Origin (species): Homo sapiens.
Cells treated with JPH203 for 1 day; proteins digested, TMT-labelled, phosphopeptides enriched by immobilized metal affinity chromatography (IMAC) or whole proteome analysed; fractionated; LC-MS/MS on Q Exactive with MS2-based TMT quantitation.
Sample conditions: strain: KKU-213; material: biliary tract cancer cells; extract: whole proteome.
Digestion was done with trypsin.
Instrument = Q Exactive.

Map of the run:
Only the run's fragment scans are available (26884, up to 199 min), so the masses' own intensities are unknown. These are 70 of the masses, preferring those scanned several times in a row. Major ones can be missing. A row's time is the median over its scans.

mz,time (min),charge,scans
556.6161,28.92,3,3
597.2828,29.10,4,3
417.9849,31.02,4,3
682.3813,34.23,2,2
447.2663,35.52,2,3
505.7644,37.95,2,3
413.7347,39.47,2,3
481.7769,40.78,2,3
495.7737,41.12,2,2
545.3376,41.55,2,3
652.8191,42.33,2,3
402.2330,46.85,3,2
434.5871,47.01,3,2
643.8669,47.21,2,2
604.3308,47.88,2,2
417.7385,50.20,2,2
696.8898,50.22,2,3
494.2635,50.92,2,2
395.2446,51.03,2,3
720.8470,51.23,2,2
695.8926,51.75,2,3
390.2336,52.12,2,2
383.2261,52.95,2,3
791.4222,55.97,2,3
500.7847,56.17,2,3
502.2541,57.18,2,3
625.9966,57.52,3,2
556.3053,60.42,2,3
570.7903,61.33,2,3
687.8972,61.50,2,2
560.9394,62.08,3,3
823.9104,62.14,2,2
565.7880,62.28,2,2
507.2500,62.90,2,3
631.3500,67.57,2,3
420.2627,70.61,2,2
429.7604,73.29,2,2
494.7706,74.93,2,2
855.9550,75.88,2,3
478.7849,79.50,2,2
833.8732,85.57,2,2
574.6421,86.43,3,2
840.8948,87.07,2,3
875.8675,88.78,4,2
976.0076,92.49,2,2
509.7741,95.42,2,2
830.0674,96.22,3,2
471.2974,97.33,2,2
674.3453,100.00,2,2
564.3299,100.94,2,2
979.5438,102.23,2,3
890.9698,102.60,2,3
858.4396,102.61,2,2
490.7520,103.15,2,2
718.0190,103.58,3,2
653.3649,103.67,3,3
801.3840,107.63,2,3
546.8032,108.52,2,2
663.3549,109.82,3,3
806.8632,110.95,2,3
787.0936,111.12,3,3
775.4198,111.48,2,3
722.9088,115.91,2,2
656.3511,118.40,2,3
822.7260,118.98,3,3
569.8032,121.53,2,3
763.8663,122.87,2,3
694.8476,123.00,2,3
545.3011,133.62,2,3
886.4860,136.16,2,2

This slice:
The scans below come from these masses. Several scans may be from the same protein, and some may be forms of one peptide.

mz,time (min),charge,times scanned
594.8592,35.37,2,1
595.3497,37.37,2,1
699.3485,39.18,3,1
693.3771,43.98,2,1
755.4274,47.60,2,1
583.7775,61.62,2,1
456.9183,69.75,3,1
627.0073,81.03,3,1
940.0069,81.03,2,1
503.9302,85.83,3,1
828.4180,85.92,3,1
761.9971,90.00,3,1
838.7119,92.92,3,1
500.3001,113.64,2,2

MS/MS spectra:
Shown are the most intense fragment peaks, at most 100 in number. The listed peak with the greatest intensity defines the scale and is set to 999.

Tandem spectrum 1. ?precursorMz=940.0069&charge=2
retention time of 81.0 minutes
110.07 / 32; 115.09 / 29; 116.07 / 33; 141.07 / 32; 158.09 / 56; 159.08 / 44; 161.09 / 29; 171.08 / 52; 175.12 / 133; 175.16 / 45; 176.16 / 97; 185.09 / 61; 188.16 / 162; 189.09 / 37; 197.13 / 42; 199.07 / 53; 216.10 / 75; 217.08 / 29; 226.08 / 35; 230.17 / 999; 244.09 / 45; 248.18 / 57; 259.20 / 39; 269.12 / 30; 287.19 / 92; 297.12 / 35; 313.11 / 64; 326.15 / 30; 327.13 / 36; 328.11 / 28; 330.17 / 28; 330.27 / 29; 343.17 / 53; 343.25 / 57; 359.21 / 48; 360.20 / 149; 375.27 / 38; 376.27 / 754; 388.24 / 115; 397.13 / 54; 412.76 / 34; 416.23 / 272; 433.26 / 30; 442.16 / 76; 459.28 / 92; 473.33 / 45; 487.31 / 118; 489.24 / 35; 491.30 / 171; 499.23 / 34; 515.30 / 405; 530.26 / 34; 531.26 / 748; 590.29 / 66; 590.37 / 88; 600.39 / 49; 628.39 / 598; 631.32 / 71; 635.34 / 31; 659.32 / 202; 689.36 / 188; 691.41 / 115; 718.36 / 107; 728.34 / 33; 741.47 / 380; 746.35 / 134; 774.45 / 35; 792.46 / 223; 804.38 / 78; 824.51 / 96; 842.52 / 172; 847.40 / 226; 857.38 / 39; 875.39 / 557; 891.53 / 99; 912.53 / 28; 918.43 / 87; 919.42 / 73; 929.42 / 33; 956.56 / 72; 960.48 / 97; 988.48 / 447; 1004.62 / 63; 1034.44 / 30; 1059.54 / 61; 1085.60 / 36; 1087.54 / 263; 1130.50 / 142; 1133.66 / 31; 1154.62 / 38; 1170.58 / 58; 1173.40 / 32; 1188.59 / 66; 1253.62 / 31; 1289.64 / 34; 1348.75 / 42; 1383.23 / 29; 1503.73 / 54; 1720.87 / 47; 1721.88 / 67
ID: (tmt)-GEDQSELVTTVDK(tmt)
Estimated confidence: almost certain
Also possible: none in contention
Matched peaks: 230.17: tag ion; 376.27: y1; 531.26: b3; 875.39: b6; 988.48: b7; 416.23: b2; 1087.54: b8; 847.40: a6; 792.46: y5; 659.32: b4; 491.30: y2; 746.35: b5; 691.41: y4; 388.24: a2; 718.36: a5; 891.53: y6; 960.48: a7; 287.19: b1; 590.37: y3; 216.10: internal-QS; 631.32: a4; 1188.59: b9; 1004.62: y7; 1059.54: a8; 1170.58: b9-H2O; 1503.73: b12; 199.07: internal-SE-H2O; 244.09: internal-DQ; 1348.75: y10; 259.20: a1; 857.38: b6-H2O; 189.09: internal-SE-CO; 774.45: y5-H2O; 1289.64: b10; 728.34: b5-H2O; 1133.66: y8; 217.08: internal-SE; 330.17: internal-SEL
Looks chimeric with: (tmt)-EGVILTNESAASTGQPDNDVTEGQR [z=3] - 175.12: y1; 360.20: y3; 489.24: y4; 515.30: b3; 590.29: y5; 628.39: b4; 689.36: y6; 741.47: b5; 804.38: y7; 842.52: b6; 918.43: y8; 956.56: b7; 1085.60: b8; 1130.50: y10

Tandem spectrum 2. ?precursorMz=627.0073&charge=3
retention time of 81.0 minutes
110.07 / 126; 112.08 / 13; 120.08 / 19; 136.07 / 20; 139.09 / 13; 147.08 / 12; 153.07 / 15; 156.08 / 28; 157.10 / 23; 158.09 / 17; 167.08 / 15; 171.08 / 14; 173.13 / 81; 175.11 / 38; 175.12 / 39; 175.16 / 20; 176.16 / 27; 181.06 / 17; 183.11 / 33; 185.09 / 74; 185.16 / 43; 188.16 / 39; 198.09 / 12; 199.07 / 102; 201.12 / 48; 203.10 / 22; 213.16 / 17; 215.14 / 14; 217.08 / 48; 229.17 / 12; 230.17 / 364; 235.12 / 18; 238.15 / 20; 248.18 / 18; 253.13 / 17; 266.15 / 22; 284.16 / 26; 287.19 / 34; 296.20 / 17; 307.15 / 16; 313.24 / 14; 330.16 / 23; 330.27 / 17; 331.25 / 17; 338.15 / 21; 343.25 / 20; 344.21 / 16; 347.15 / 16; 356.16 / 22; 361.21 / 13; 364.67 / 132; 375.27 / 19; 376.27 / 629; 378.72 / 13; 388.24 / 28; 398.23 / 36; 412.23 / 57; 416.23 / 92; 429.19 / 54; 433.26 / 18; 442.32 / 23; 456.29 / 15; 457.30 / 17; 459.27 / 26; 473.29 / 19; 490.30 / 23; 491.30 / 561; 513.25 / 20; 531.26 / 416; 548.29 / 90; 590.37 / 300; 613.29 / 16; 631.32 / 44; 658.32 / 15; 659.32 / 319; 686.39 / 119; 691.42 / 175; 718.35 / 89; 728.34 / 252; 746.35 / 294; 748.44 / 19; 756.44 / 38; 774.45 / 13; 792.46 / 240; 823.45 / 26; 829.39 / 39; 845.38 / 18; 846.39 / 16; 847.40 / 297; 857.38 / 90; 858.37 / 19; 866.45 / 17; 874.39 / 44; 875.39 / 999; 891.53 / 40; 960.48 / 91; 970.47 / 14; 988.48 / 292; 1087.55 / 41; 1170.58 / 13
The same neutral mass as scan 1, in a different charge state and at about the same time. Recurring here: that scan's b7, b8, y1, y2, y3, y4, y5 and y6.
ID: (tmt)-GEDQSELVTTVDK(tmt)
Estimated confidence: almost certain
Also possible: none in contention
Matched peaks: 875.39: b6; 376.27: y1; 491.30: y2; 531.26: b3; 230.17: tag ion; 659.32: b4; 590.37: y3; 847.40: a6; 746.35: b5; 988.48: b7; 728.34: b5-H2O; 792.46: y5; 691.42: y4; 199.07: internal-SE-H2O; 416.23: b2; 960.48: a7; 857.38: b6-H2O; 718.35: a5; 173.13: internal-VT-CO; 185.09: internal-TT-H2O; 217.08: internal-SE; 201.12: internal-VT; 631.32: a4; 185.16: internal-LV-CO; 1087.55: b8; 891.53: y6; 175.11: internal-TT-CO; 287.19: b1; 183.11: internal-VT-H2O; 388.24: a2; 330.16: internal-SEL; 203.10: internal-TT; 513.25: b3-H2O; 858.37: b6-NH3; 473.29: y2-H2O; 213.16: internal-LV; 970.47: b7-H2O; 774.45: y5-H2O; 1170.58: b9-H2O

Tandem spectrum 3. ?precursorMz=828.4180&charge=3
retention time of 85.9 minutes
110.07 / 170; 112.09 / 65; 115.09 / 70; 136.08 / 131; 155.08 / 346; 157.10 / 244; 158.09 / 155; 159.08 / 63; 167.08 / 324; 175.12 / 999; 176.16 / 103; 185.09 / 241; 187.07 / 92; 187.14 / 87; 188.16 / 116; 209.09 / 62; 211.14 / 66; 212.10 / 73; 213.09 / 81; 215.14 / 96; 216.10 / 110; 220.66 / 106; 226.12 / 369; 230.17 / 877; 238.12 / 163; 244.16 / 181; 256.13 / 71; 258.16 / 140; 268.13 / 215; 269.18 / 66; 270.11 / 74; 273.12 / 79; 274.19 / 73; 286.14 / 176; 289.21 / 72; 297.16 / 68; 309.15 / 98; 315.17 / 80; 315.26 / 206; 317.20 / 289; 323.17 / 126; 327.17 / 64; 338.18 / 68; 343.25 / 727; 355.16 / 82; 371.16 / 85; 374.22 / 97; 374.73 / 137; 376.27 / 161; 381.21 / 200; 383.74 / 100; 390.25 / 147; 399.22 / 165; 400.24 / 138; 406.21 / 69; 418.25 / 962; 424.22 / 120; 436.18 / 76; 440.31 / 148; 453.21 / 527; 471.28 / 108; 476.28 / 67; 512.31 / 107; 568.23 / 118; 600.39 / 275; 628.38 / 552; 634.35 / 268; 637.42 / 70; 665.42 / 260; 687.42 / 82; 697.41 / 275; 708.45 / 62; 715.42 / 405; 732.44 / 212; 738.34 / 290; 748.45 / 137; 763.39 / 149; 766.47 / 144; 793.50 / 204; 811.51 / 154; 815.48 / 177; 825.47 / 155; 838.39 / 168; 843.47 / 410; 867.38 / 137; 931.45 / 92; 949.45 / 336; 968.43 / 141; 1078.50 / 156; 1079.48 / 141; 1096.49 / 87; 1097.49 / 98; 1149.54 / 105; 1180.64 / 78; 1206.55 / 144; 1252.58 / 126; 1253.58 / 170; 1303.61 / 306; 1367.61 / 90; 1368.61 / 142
ID: (tmt)-LPPQTLEGDPGAEGEEGTTTVR
Estimated confidence: almost certain
Also possible: none in contention
Matched peaks: 175.12: y1; 230.17: tag ion; 343.25: b1; 226.12: internal-PGA; 949.45: y9; 1303.61: y13; 738.34: y15++; 634.35: y6; 665.42: b4; 315.26: a1; 1078.50: y10; 158.09: y1-NH3; 763.39: y7; 440.31: b2; 766.47: b5; 1206.55: y12; 748.45: b5-H2O; 323.17: internal-PPQ; 424.22: internal-PPQT; 1149.54: y11; 309.15: internal-PQT-H2O; 931.45: y9-H2O; 355.16: internal-PGAE; 1180.64: b9; 270.11: internal-GDP; 274.19: y2; 637.42: a4; 476.28: y4; 112.09: imm. R-NH3; 327.17: internal-PQT

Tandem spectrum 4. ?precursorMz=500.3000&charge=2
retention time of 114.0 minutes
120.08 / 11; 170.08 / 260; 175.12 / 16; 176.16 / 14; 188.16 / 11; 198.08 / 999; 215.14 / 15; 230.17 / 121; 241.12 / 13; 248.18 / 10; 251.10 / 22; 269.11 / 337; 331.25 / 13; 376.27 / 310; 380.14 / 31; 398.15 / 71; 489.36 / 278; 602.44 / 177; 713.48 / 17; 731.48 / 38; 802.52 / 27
ID: no confident match

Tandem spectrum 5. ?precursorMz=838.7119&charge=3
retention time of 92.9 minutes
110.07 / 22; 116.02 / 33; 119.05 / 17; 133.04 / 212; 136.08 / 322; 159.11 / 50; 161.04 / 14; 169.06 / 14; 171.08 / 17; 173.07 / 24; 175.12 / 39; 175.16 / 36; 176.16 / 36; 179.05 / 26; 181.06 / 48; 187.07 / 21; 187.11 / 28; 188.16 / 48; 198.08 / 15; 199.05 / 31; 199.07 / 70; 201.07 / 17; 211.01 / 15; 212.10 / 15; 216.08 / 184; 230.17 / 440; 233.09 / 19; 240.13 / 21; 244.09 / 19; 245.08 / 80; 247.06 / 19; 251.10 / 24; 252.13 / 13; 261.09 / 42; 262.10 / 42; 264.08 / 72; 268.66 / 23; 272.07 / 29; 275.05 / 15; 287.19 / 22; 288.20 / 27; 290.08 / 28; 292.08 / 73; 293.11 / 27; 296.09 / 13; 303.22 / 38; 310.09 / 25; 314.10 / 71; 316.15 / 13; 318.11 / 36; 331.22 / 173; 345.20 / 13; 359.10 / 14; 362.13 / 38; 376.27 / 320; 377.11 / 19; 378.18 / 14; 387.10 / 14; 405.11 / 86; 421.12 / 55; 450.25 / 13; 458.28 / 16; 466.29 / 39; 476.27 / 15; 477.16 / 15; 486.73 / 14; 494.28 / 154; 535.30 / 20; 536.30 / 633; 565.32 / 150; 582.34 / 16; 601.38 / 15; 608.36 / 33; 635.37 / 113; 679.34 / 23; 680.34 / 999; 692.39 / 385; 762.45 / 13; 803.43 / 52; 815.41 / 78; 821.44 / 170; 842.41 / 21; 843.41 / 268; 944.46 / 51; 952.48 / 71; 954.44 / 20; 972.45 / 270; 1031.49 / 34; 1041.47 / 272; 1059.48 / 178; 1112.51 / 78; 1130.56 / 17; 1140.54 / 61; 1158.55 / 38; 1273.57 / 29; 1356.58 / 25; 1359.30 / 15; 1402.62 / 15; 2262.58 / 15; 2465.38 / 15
ID: (tmt)-TYADYESVN(deam)EC(cam)MEGVC(cam)K(tmt)
Estimated confidence: almost certain
Also possible: none in contention
Matched peaks: 680.34: b4; 536.30: y2; 230.17: tag ion; 692.39: y4; 136.08: imm. Y; 376.27: y1; 1041.47: b7-H2O; 972.45: b6; 843.41: b5; 133.04: imm. C(cam); 1059.48: b7; 331.22: b1; 821.44: y5; 494.28: b2; 565.32: b3; 635.37: y3; 405.11: internal-N(deam)EC(cam); 245.08: internal-N(deam)E; 815.41: a5; 1112.51: y7; 292.08: internal-C(cam)M; 264.08: internal-C(cam)M-CO; 952.48: y6; 1140.54: b8-H2O; 421.12: internal-EC(cam)M; 803.43: y5-H2O; 944.46: a6; 159.11: internal-SV-CO; 261.09: internal-ME; 466.29: a2; 1158.55: b8; 303.22: a1; 318.11: internal-MEG; 1031.49: a7; 1273.57: b9; 272.07: internal-EC(cam)-H2O; 290.08: internal-EC(cam); 187.11: internal-SV; 293.11: internal-YE; 1356.58: y9; 268.66: y2++; 187.07: internal-AD; 954.44: b6-H2O; 233.09: internal-ME-CO; 1130.56: a8; 1402.62: b10; 476.27: b2-H2O; 387.10: internal-N(deam)EC(cam)-H2O; 316.15: internal-ESV

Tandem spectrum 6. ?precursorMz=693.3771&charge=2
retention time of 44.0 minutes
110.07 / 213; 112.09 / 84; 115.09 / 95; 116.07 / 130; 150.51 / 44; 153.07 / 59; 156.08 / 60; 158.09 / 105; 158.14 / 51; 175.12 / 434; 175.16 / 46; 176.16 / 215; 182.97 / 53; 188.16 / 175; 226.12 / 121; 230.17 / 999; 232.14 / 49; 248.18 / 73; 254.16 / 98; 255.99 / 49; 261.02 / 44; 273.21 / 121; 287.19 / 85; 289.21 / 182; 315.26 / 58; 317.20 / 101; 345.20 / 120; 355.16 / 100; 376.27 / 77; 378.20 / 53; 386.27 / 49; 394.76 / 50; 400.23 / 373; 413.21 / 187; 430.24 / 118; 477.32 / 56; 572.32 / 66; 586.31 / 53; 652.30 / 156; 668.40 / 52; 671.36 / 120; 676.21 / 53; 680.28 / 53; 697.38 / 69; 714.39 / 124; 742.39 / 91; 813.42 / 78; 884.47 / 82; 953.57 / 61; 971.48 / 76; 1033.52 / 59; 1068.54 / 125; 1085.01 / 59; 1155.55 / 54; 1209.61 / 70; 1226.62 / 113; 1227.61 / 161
ID: (tmt)-SPQEAAAAPGTR isolated at M+1
Estimated confidence: almost certain
Also possible: none in contention
Matched peaks: 230.17: tag ion; 175.12: y1; 413.21: y4-NH3; 289.21: a1; 1068.54: y11; 714.39: y8; 226.12: internal-APG; 671.36: b4; 430.24: y4; 158.09: y1-NH3; 317.20: b1; 355.16: internal-PQE; 742.39: b5; 112.09: imm. R-NH3; 884.47: b7; 813.42: b6; 971.48: y10; 572.32: y6

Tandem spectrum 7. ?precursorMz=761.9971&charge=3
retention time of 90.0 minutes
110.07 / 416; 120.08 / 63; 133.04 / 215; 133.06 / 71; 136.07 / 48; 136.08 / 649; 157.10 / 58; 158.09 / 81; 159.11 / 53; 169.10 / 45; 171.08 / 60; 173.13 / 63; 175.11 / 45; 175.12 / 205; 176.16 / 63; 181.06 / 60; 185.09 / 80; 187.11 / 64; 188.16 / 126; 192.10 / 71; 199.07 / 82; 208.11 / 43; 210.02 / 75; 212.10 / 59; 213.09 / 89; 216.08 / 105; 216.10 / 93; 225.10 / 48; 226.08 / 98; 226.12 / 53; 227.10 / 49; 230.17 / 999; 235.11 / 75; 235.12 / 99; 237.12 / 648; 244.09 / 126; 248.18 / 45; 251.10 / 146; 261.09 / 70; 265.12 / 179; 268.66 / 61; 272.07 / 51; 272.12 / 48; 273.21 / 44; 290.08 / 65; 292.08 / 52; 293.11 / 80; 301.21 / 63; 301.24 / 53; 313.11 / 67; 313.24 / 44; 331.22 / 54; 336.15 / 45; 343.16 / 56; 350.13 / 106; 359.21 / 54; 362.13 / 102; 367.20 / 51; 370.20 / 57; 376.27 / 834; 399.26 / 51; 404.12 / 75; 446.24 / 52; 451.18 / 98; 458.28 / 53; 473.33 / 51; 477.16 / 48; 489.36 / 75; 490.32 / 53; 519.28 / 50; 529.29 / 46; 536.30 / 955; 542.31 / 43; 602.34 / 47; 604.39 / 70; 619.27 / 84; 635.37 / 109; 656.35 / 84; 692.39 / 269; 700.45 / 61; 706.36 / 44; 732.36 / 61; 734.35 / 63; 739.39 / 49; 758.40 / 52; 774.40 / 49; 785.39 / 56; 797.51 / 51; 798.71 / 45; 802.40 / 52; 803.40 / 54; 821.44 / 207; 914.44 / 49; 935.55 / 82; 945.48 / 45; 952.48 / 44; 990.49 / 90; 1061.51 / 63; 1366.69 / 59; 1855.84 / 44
Relative to scan 5, the neutral mass is about 230.14 Da lighter. Recurring here: that scan's y1, y2, y2++, y3, y4, y5 and y6.
ID: TYADYESVNEC(cam)MEGVC(cam)K(tmt)
Estimated confidence: almost certain
Also possible: none in contention
Matched peaks: 230.17: tag ion; 536.30: y2; 376.27: y1; 136.08: imm. Y; 237.12: a2; 692.39: y4; 133.04: imm. C(cam); 821.44: y5; 265.12: b2; 635.37: y3; 350.13: internal-YAD; 451.18: b4; 404.12: internal-NEC(cam); 268.66: y2++; 343.16: internal-VNE; 519.28: y2-NH3; 336.15: b3; 952.48: y6

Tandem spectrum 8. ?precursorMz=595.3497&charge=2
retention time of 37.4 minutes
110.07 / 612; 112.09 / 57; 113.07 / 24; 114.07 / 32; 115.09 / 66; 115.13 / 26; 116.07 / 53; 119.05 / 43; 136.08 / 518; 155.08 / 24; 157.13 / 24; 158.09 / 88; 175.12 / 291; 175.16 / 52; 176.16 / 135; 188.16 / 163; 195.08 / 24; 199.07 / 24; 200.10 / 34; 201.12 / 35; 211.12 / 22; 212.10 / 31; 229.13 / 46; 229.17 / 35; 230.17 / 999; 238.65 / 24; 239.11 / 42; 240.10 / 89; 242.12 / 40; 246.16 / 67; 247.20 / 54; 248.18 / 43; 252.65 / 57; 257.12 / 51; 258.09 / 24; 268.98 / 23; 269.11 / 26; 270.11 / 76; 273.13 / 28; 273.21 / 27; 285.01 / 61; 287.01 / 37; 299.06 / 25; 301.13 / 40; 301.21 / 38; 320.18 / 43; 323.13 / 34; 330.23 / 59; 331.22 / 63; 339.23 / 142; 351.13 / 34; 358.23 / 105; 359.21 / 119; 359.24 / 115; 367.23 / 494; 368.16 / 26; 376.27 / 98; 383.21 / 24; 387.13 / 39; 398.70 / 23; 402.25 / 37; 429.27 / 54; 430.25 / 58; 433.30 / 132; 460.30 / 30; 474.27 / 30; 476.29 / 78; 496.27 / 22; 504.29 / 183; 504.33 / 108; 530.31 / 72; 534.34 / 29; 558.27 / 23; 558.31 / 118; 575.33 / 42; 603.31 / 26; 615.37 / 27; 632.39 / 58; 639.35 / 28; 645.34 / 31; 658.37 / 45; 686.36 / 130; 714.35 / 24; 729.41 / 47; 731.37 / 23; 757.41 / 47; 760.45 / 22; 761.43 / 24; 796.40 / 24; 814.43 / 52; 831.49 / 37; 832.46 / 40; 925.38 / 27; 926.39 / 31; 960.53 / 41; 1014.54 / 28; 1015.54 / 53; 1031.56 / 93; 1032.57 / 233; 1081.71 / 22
ID: (tmt)-QAQ(deam)QAGK(tmt)
Estimated confidence: about even
Also possible: (tmt)-Q(deam)AQQAGK(tmt) (less likely)
Matched peaks under the best match: 230.17: tag ion; 433.30: y2; 686.36: b4; 558.31: b3; 504.33: y3; 358.23: b1; 376.27: y1; 530.31: a3; 330.23: a1; 632.39: y4; 429.27: b2; 814.43: b6; 757.41: b5; 729.41: a5; 658.37: a4; 832.46: y6; 615.37: y4-NH3; 761.43: y5

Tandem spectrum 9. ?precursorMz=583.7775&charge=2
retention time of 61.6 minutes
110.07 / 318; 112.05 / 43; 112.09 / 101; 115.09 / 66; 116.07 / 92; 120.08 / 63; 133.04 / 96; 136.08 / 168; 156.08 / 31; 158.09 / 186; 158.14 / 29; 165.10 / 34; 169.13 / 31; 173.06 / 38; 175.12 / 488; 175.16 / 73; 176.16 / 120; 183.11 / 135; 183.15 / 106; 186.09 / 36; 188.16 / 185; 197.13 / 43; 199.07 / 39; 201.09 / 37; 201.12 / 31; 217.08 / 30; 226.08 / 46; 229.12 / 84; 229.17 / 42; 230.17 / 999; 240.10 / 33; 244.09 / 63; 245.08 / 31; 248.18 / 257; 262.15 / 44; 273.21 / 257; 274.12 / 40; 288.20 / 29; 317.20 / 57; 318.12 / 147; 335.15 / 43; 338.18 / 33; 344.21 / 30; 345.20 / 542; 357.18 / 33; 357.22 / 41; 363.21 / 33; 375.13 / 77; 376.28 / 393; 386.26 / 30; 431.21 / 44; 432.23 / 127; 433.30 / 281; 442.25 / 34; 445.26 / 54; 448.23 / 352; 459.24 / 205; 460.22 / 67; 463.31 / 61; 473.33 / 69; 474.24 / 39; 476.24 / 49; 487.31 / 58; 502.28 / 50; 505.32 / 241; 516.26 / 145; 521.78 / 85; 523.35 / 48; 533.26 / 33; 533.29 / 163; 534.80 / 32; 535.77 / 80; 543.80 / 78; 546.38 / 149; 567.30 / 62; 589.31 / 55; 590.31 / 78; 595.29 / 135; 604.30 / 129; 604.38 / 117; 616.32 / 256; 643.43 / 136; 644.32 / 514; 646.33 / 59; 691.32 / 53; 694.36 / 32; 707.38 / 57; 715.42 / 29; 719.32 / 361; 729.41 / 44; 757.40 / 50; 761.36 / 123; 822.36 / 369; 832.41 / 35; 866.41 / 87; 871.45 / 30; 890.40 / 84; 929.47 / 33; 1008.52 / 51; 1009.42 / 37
ID: (tmt)-N(deam)MGADLC(cam)R
Estimated confidence: almost certain
Also possible: none in contention
Matched peaks: 230.17: tag ion; 345.20: b1; 175.12: y1; 822.36: y7; 719.32: b5; 448.23: y3; 158.09: y1-NH3; 318.12: y2-NH3; 604.30: b4; 112.09: imm. R-NH3; 133.04: imm. C(cam); 375.13: internal-MGAD; 244.09: internal-GAD; 317.20: a1; 691.32: y6; 476.24: b2; 431.21: y3-NH3; 335.15: y2; 832.41: b6; 357.18: internal-GADL; 533.26: b3

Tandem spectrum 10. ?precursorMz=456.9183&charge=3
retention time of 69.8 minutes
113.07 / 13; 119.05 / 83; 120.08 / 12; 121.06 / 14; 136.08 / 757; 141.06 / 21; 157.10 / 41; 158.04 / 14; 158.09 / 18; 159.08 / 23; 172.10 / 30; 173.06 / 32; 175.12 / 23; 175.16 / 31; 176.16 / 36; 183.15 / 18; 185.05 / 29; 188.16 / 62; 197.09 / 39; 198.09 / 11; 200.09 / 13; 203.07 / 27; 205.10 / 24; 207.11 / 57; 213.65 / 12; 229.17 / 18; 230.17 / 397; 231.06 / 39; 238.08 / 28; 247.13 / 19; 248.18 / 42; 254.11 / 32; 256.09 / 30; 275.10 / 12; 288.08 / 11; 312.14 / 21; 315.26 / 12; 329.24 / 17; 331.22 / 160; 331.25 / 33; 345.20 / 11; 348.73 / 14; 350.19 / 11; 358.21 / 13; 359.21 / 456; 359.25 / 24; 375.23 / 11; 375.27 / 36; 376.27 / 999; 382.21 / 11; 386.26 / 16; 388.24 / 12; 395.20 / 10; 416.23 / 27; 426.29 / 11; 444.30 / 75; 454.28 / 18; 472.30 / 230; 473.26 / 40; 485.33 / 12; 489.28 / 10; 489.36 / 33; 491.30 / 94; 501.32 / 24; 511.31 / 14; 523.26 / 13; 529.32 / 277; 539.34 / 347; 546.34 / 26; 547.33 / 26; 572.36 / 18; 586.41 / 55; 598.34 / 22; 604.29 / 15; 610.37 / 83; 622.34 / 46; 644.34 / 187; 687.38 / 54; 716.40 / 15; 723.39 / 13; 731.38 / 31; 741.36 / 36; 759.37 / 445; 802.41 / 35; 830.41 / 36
ID: (tmt)-ELGN(deam)DAYK(tmt)
Estimated confidence: almost certain
Also possible: none in contention
Matched peaks: 376.27: y1; 136.08: imm. Y; 359.21: b1; 759.37: b5; 230.17: tag ion; 539.34: y2; 529.32: b3; 472.30: b2; 644.34: b4; 331.22: a1; 610.37: y3; 444.30: a2; 231.06: internal-N(deam)D; 741.36: b5-H2O; 830.41: b6; 802.41: a6; 173.06: internal-GN(deam); 731.38: a5; 203.07: internal-N(deam)D-CO; 359.25: y1-NH3; 501.32: a3; 454.28: b2-H2O; 511.31: b3-H2O; 288.08: internal-GN(deam)D

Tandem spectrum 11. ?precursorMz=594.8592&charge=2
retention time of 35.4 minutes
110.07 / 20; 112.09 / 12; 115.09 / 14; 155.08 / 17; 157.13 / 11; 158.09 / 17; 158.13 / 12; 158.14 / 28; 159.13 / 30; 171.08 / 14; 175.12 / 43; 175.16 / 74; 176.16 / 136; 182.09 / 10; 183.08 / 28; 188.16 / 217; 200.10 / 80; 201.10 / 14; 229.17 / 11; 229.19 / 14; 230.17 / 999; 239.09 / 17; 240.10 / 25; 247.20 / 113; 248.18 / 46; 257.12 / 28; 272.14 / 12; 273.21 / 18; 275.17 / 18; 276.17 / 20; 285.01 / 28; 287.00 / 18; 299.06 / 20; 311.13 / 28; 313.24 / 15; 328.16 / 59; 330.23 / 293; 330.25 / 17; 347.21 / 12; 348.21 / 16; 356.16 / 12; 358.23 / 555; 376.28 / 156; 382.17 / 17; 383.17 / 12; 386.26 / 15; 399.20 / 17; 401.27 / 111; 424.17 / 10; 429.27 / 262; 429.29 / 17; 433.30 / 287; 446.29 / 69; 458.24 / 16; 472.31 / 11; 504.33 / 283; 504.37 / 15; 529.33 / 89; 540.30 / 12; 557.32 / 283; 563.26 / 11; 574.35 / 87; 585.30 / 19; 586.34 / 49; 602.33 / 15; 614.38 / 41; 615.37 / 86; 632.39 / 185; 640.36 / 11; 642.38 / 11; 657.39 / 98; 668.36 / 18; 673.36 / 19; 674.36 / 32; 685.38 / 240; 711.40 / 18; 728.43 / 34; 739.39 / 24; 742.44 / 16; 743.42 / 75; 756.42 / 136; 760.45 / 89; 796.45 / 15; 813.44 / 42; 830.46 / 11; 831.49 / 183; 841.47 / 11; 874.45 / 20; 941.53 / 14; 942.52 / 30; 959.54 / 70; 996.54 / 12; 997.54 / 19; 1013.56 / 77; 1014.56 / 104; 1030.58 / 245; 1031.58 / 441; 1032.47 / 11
ID: (tmt)-QAQQAGK(tmt)
Estimated confidence: almost certain
Also possible: none in contention
Matched peaks: 230.17: tag ion; 358.23: b1; 330.23: a1; 433.30: y2; 557.32: b3; 504.33: y3; 429.27: b2; 685.38: b4; 632.39: y4; 831.49: y6; 376.28: y1; 756.42: b5; 401.27: a2; 657.39: a4; 760.45: y5; 529.33: a3; 615.37: y4-NH3; 200.10: internal-AQ; 743.42: y5-NH3; 328.16: internal-AQQ; 586.34: prec-NH3++; 813.44: b6; 614.38: y4-H2O; 728.43: a5; 257.12: internal-QQ; 739.39: b5-NH3; 668.36: b4-NH3; 399.20: internal-AQQA; 540.30: b3-NH3

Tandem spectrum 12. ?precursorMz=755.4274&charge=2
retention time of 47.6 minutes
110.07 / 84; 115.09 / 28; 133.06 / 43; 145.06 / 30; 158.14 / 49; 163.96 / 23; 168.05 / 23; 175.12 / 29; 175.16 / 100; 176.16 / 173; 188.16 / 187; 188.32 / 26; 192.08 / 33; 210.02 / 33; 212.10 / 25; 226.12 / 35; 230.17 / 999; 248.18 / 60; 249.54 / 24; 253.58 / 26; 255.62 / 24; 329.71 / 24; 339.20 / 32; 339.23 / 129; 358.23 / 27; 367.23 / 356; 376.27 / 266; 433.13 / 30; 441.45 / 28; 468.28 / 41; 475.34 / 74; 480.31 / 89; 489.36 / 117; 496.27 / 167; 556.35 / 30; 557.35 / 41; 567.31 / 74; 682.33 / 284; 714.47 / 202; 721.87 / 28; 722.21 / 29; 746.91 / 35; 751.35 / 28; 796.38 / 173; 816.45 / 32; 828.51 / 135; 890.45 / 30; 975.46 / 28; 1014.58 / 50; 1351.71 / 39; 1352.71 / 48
ID: (tmt)-HEAN(deam)NPQLK(tmt)
Estimated confidence: almost certain
Also possible: none in contention
Matched peaks: 230.17: tag ion; 367.23: b1; 682.33: b4; 376.27: y1; 714.47: y4; 796.38: b5; 496.27: b2; 828.51: y5; 339.23: a1; 489.36: y2; 110.07: imm. H; 567.31: b3; 1014.58: y7; 468.28: a2; 226.12: internal-PQ; 746.91: prec-NH3++; 339.20: internal-PQL; 212.10: internal-NP

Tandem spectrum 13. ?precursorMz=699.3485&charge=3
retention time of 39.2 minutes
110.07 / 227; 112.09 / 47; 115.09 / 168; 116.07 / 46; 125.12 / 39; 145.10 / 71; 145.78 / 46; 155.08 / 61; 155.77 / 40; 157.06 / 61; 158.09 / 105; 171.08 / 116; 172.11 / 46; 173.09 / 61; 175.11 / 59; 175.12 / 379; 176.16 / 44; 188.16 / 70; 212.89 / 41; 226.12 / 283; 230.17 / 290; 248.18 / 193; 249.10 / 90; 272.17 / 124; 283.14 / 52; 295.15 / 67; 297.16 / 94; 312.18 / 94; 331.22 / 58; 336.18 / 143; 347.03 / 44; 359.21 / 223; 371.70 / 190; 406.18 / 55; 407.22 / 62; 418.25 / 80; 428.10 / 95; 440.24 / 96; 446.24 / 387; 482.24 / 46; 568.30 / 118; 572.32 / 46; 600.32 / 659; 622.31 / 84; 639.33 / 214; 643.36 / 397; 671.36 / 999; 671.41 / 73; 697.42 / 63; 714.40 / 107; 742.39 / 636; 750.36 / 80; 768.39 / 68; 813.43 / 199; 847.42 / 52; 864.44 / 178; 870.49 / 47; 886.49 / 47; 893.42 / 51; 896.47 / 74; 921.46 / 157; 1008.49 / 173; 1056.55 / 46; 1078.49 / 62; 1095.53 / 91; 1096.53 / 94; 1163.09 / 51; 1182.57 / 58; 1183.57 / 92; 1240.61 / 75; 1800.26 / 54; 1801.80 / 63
ID: (tmt)-ESPGAAATSSSGPQAQQHR
Estimated confidence: almost certain
Also possible: none in contention
Matched peaks: 671.36: b5; 600.32: b4; 742.39: b6; 643.36: a5; 446.24: b2; 175.12: y1; 230.17: tag ion; 226.12: internal-PQ; 110.07: imm. H; 359.21: b1; 639.33: y5; 813.43: b7; 864.44: y7; 1008.49: y9; 921.46: y8; 568.30: y4; 714.40: a6; 158.09: y1-NH3; 440.24: y3; 1096.53: y10 M+1; 297.16: internal-PQA; 312.18: y2; 1095.53: y10; 622.31: y5-NH3; 418.25: a2; 750.36: y6-NH3; 896.47: b8-H2O; 145.10: internal-AT-CO; 295.15: y2-NH3; 1078.49: y10-NH3; 173.09: internal-AT; 155.08: internal-PG; 331.22: a1; 1182.57: y11; 847.42: y7-NH3; 283.14: internal-GPQ; 112.09: imm. R-NH3; 572.32: a4

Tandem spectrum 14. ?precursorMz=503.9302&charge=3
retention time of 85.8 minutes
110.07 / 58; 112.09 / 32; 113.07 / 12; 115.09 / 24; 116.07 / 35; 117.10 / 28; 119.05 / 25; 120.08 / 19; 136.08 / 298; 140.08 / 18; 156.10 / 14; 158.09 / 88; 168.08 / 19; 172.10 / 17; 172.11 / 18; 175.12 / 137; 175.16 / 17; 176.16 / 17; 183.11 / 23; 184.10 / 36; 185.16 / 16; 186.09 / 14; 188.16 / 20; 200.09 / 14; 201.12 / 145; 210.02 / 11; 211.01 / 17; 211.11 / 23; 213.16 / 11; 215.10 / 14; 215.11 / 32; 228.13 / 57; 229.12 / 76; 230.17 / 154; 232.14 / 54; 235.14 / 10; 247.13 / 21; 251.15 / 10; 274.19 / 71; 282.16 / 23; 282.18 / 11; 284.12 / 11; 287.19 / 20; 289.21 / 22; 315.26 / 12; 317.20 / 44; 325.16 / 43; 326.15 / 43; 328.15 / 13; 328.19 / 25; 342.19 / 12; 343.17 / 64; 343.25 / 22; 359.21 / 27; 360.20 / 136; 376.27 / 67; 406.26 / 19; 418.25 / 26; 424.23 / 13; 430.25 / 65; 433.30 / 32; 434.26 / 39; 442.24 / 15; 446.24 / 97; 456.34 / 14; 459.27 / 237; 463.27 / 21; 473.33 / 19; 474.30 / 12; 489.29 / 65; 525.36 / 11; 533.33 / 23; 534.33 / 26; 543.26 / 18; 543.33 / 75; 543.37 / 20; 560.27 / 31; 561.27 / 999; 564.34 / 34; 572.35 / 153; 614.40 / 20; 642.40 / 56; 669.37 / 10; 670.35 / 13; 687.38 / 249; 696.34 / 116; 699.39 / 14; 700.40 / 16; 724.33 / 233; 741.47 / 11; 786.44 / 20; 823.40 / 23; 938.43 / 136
ID: (tmt)-SEDYVDIVQGR
Estimated confidence: almost certain
Also possible: none in contention
Matched peaks: 561.27: b3; 136.08: imm. Y; 687.38: y6; 459.27: y4; 724.33: b4; 230.17: tag ion; 572.35: y5; 201.12: internal-DI-CO; 175.12: y1; 360.20: y3; 938.43: b6; 696.34: a4; 446.24: b2; 158.09: y1-NH3; 229.12: internal-DI; 343.17: y3-NH3; 228.13: internal-VQ; 232.14: y2; 317.20: b1; 112.09: imm. R-NH3; 215.11: y2-NH3; 418.25: a2; 328.19: internal-VDI; 823.40: b5; 289.21: a1; 786.44: y7; 543.26: b3-H2O; 185.16: internal-IV-CO; 442.24: y4-NH3; 215.10: internal-VD; 186.09: internal-QG; 670.35: y6-NH3; 342.19: y3-H2O; 213.16: internal-IV; 669.37: y6-H2O

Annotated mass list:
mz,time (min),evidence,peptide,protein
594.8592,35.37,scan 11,(tmt)-QAQQAGK(tmt),ERH
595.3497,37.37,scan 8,(tmt)-QAQ(deam)QAGK(tmt) (site uncertain),ERH
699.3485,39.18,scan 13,(tmt)-ESPGAAATSSSGPQAQQHR,MEPCE
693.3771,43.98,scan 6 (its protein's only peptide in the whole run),(tmt)-SPQEAAAAPGTR isolated at M+1,CRACDL (rests on one peptide)
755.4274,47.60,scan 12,(tmt)-HEAN(deam)NPQLK(tmt),STIP1
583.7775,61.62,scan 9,(tmt)-N(deam)MGADLC(cam)R,PLOD1
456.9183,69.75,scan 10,(tmt)-ELGN(deam)DAYK(tmt),STIP1
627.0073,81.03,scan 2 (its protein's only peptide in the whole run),(tmt)-GEDQSELVTTVDK(tmt),LEMD2 (rests on one peptide)
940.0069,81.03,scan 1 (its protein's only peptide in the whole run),(tmt)-GEDQSELVTTVDK(tmt),LEMD2 (rests on one peptide)
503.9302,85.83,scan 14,(tmt)-SEDYVDIVQGR,PLOD1
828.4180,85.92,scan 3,(tmt)-LPPQTLEGDPGAEGEEGTTTVR,MEPCE
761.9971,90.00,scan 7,TYADYESVNEC(cam)MEGVC(cam)K(tmt),ERH
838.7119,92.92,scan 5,(tmt)-TYADYESVN(deam)EC(cam)MEGVC(cam)K(tmt),ERH
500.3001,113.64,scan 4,unknown,-

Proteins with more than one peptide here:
- Scans 3 and 13: 2 peptides of 7SK snRNA methylphosphate capping enzyme (MEPCE, Q7L2J0). These scans cover residues 68-86 and 497-518 of its 689 residues.
- Scans 5, 7, 8 and 11: 2 peptides of Enhancer of rudimentary homolog (ERH, P84090). These scans cover residues 18-34 and 98-104 of its 104 residues.
- Scans 9 and 14: 2 peptides of Procollagen-lysine,2-oxoglutarate 5-dioxygenase 1 (PLOD1, Q02809). These scans cover residues 363-370 and 431-441 of its 727 residues.
- Scans 10 and 12: 2 peptides of Stress-induced-phosphoprotein 1 (STIP1, P31948). These scans cover residues 101-109 and 230-237 of its 543 residues.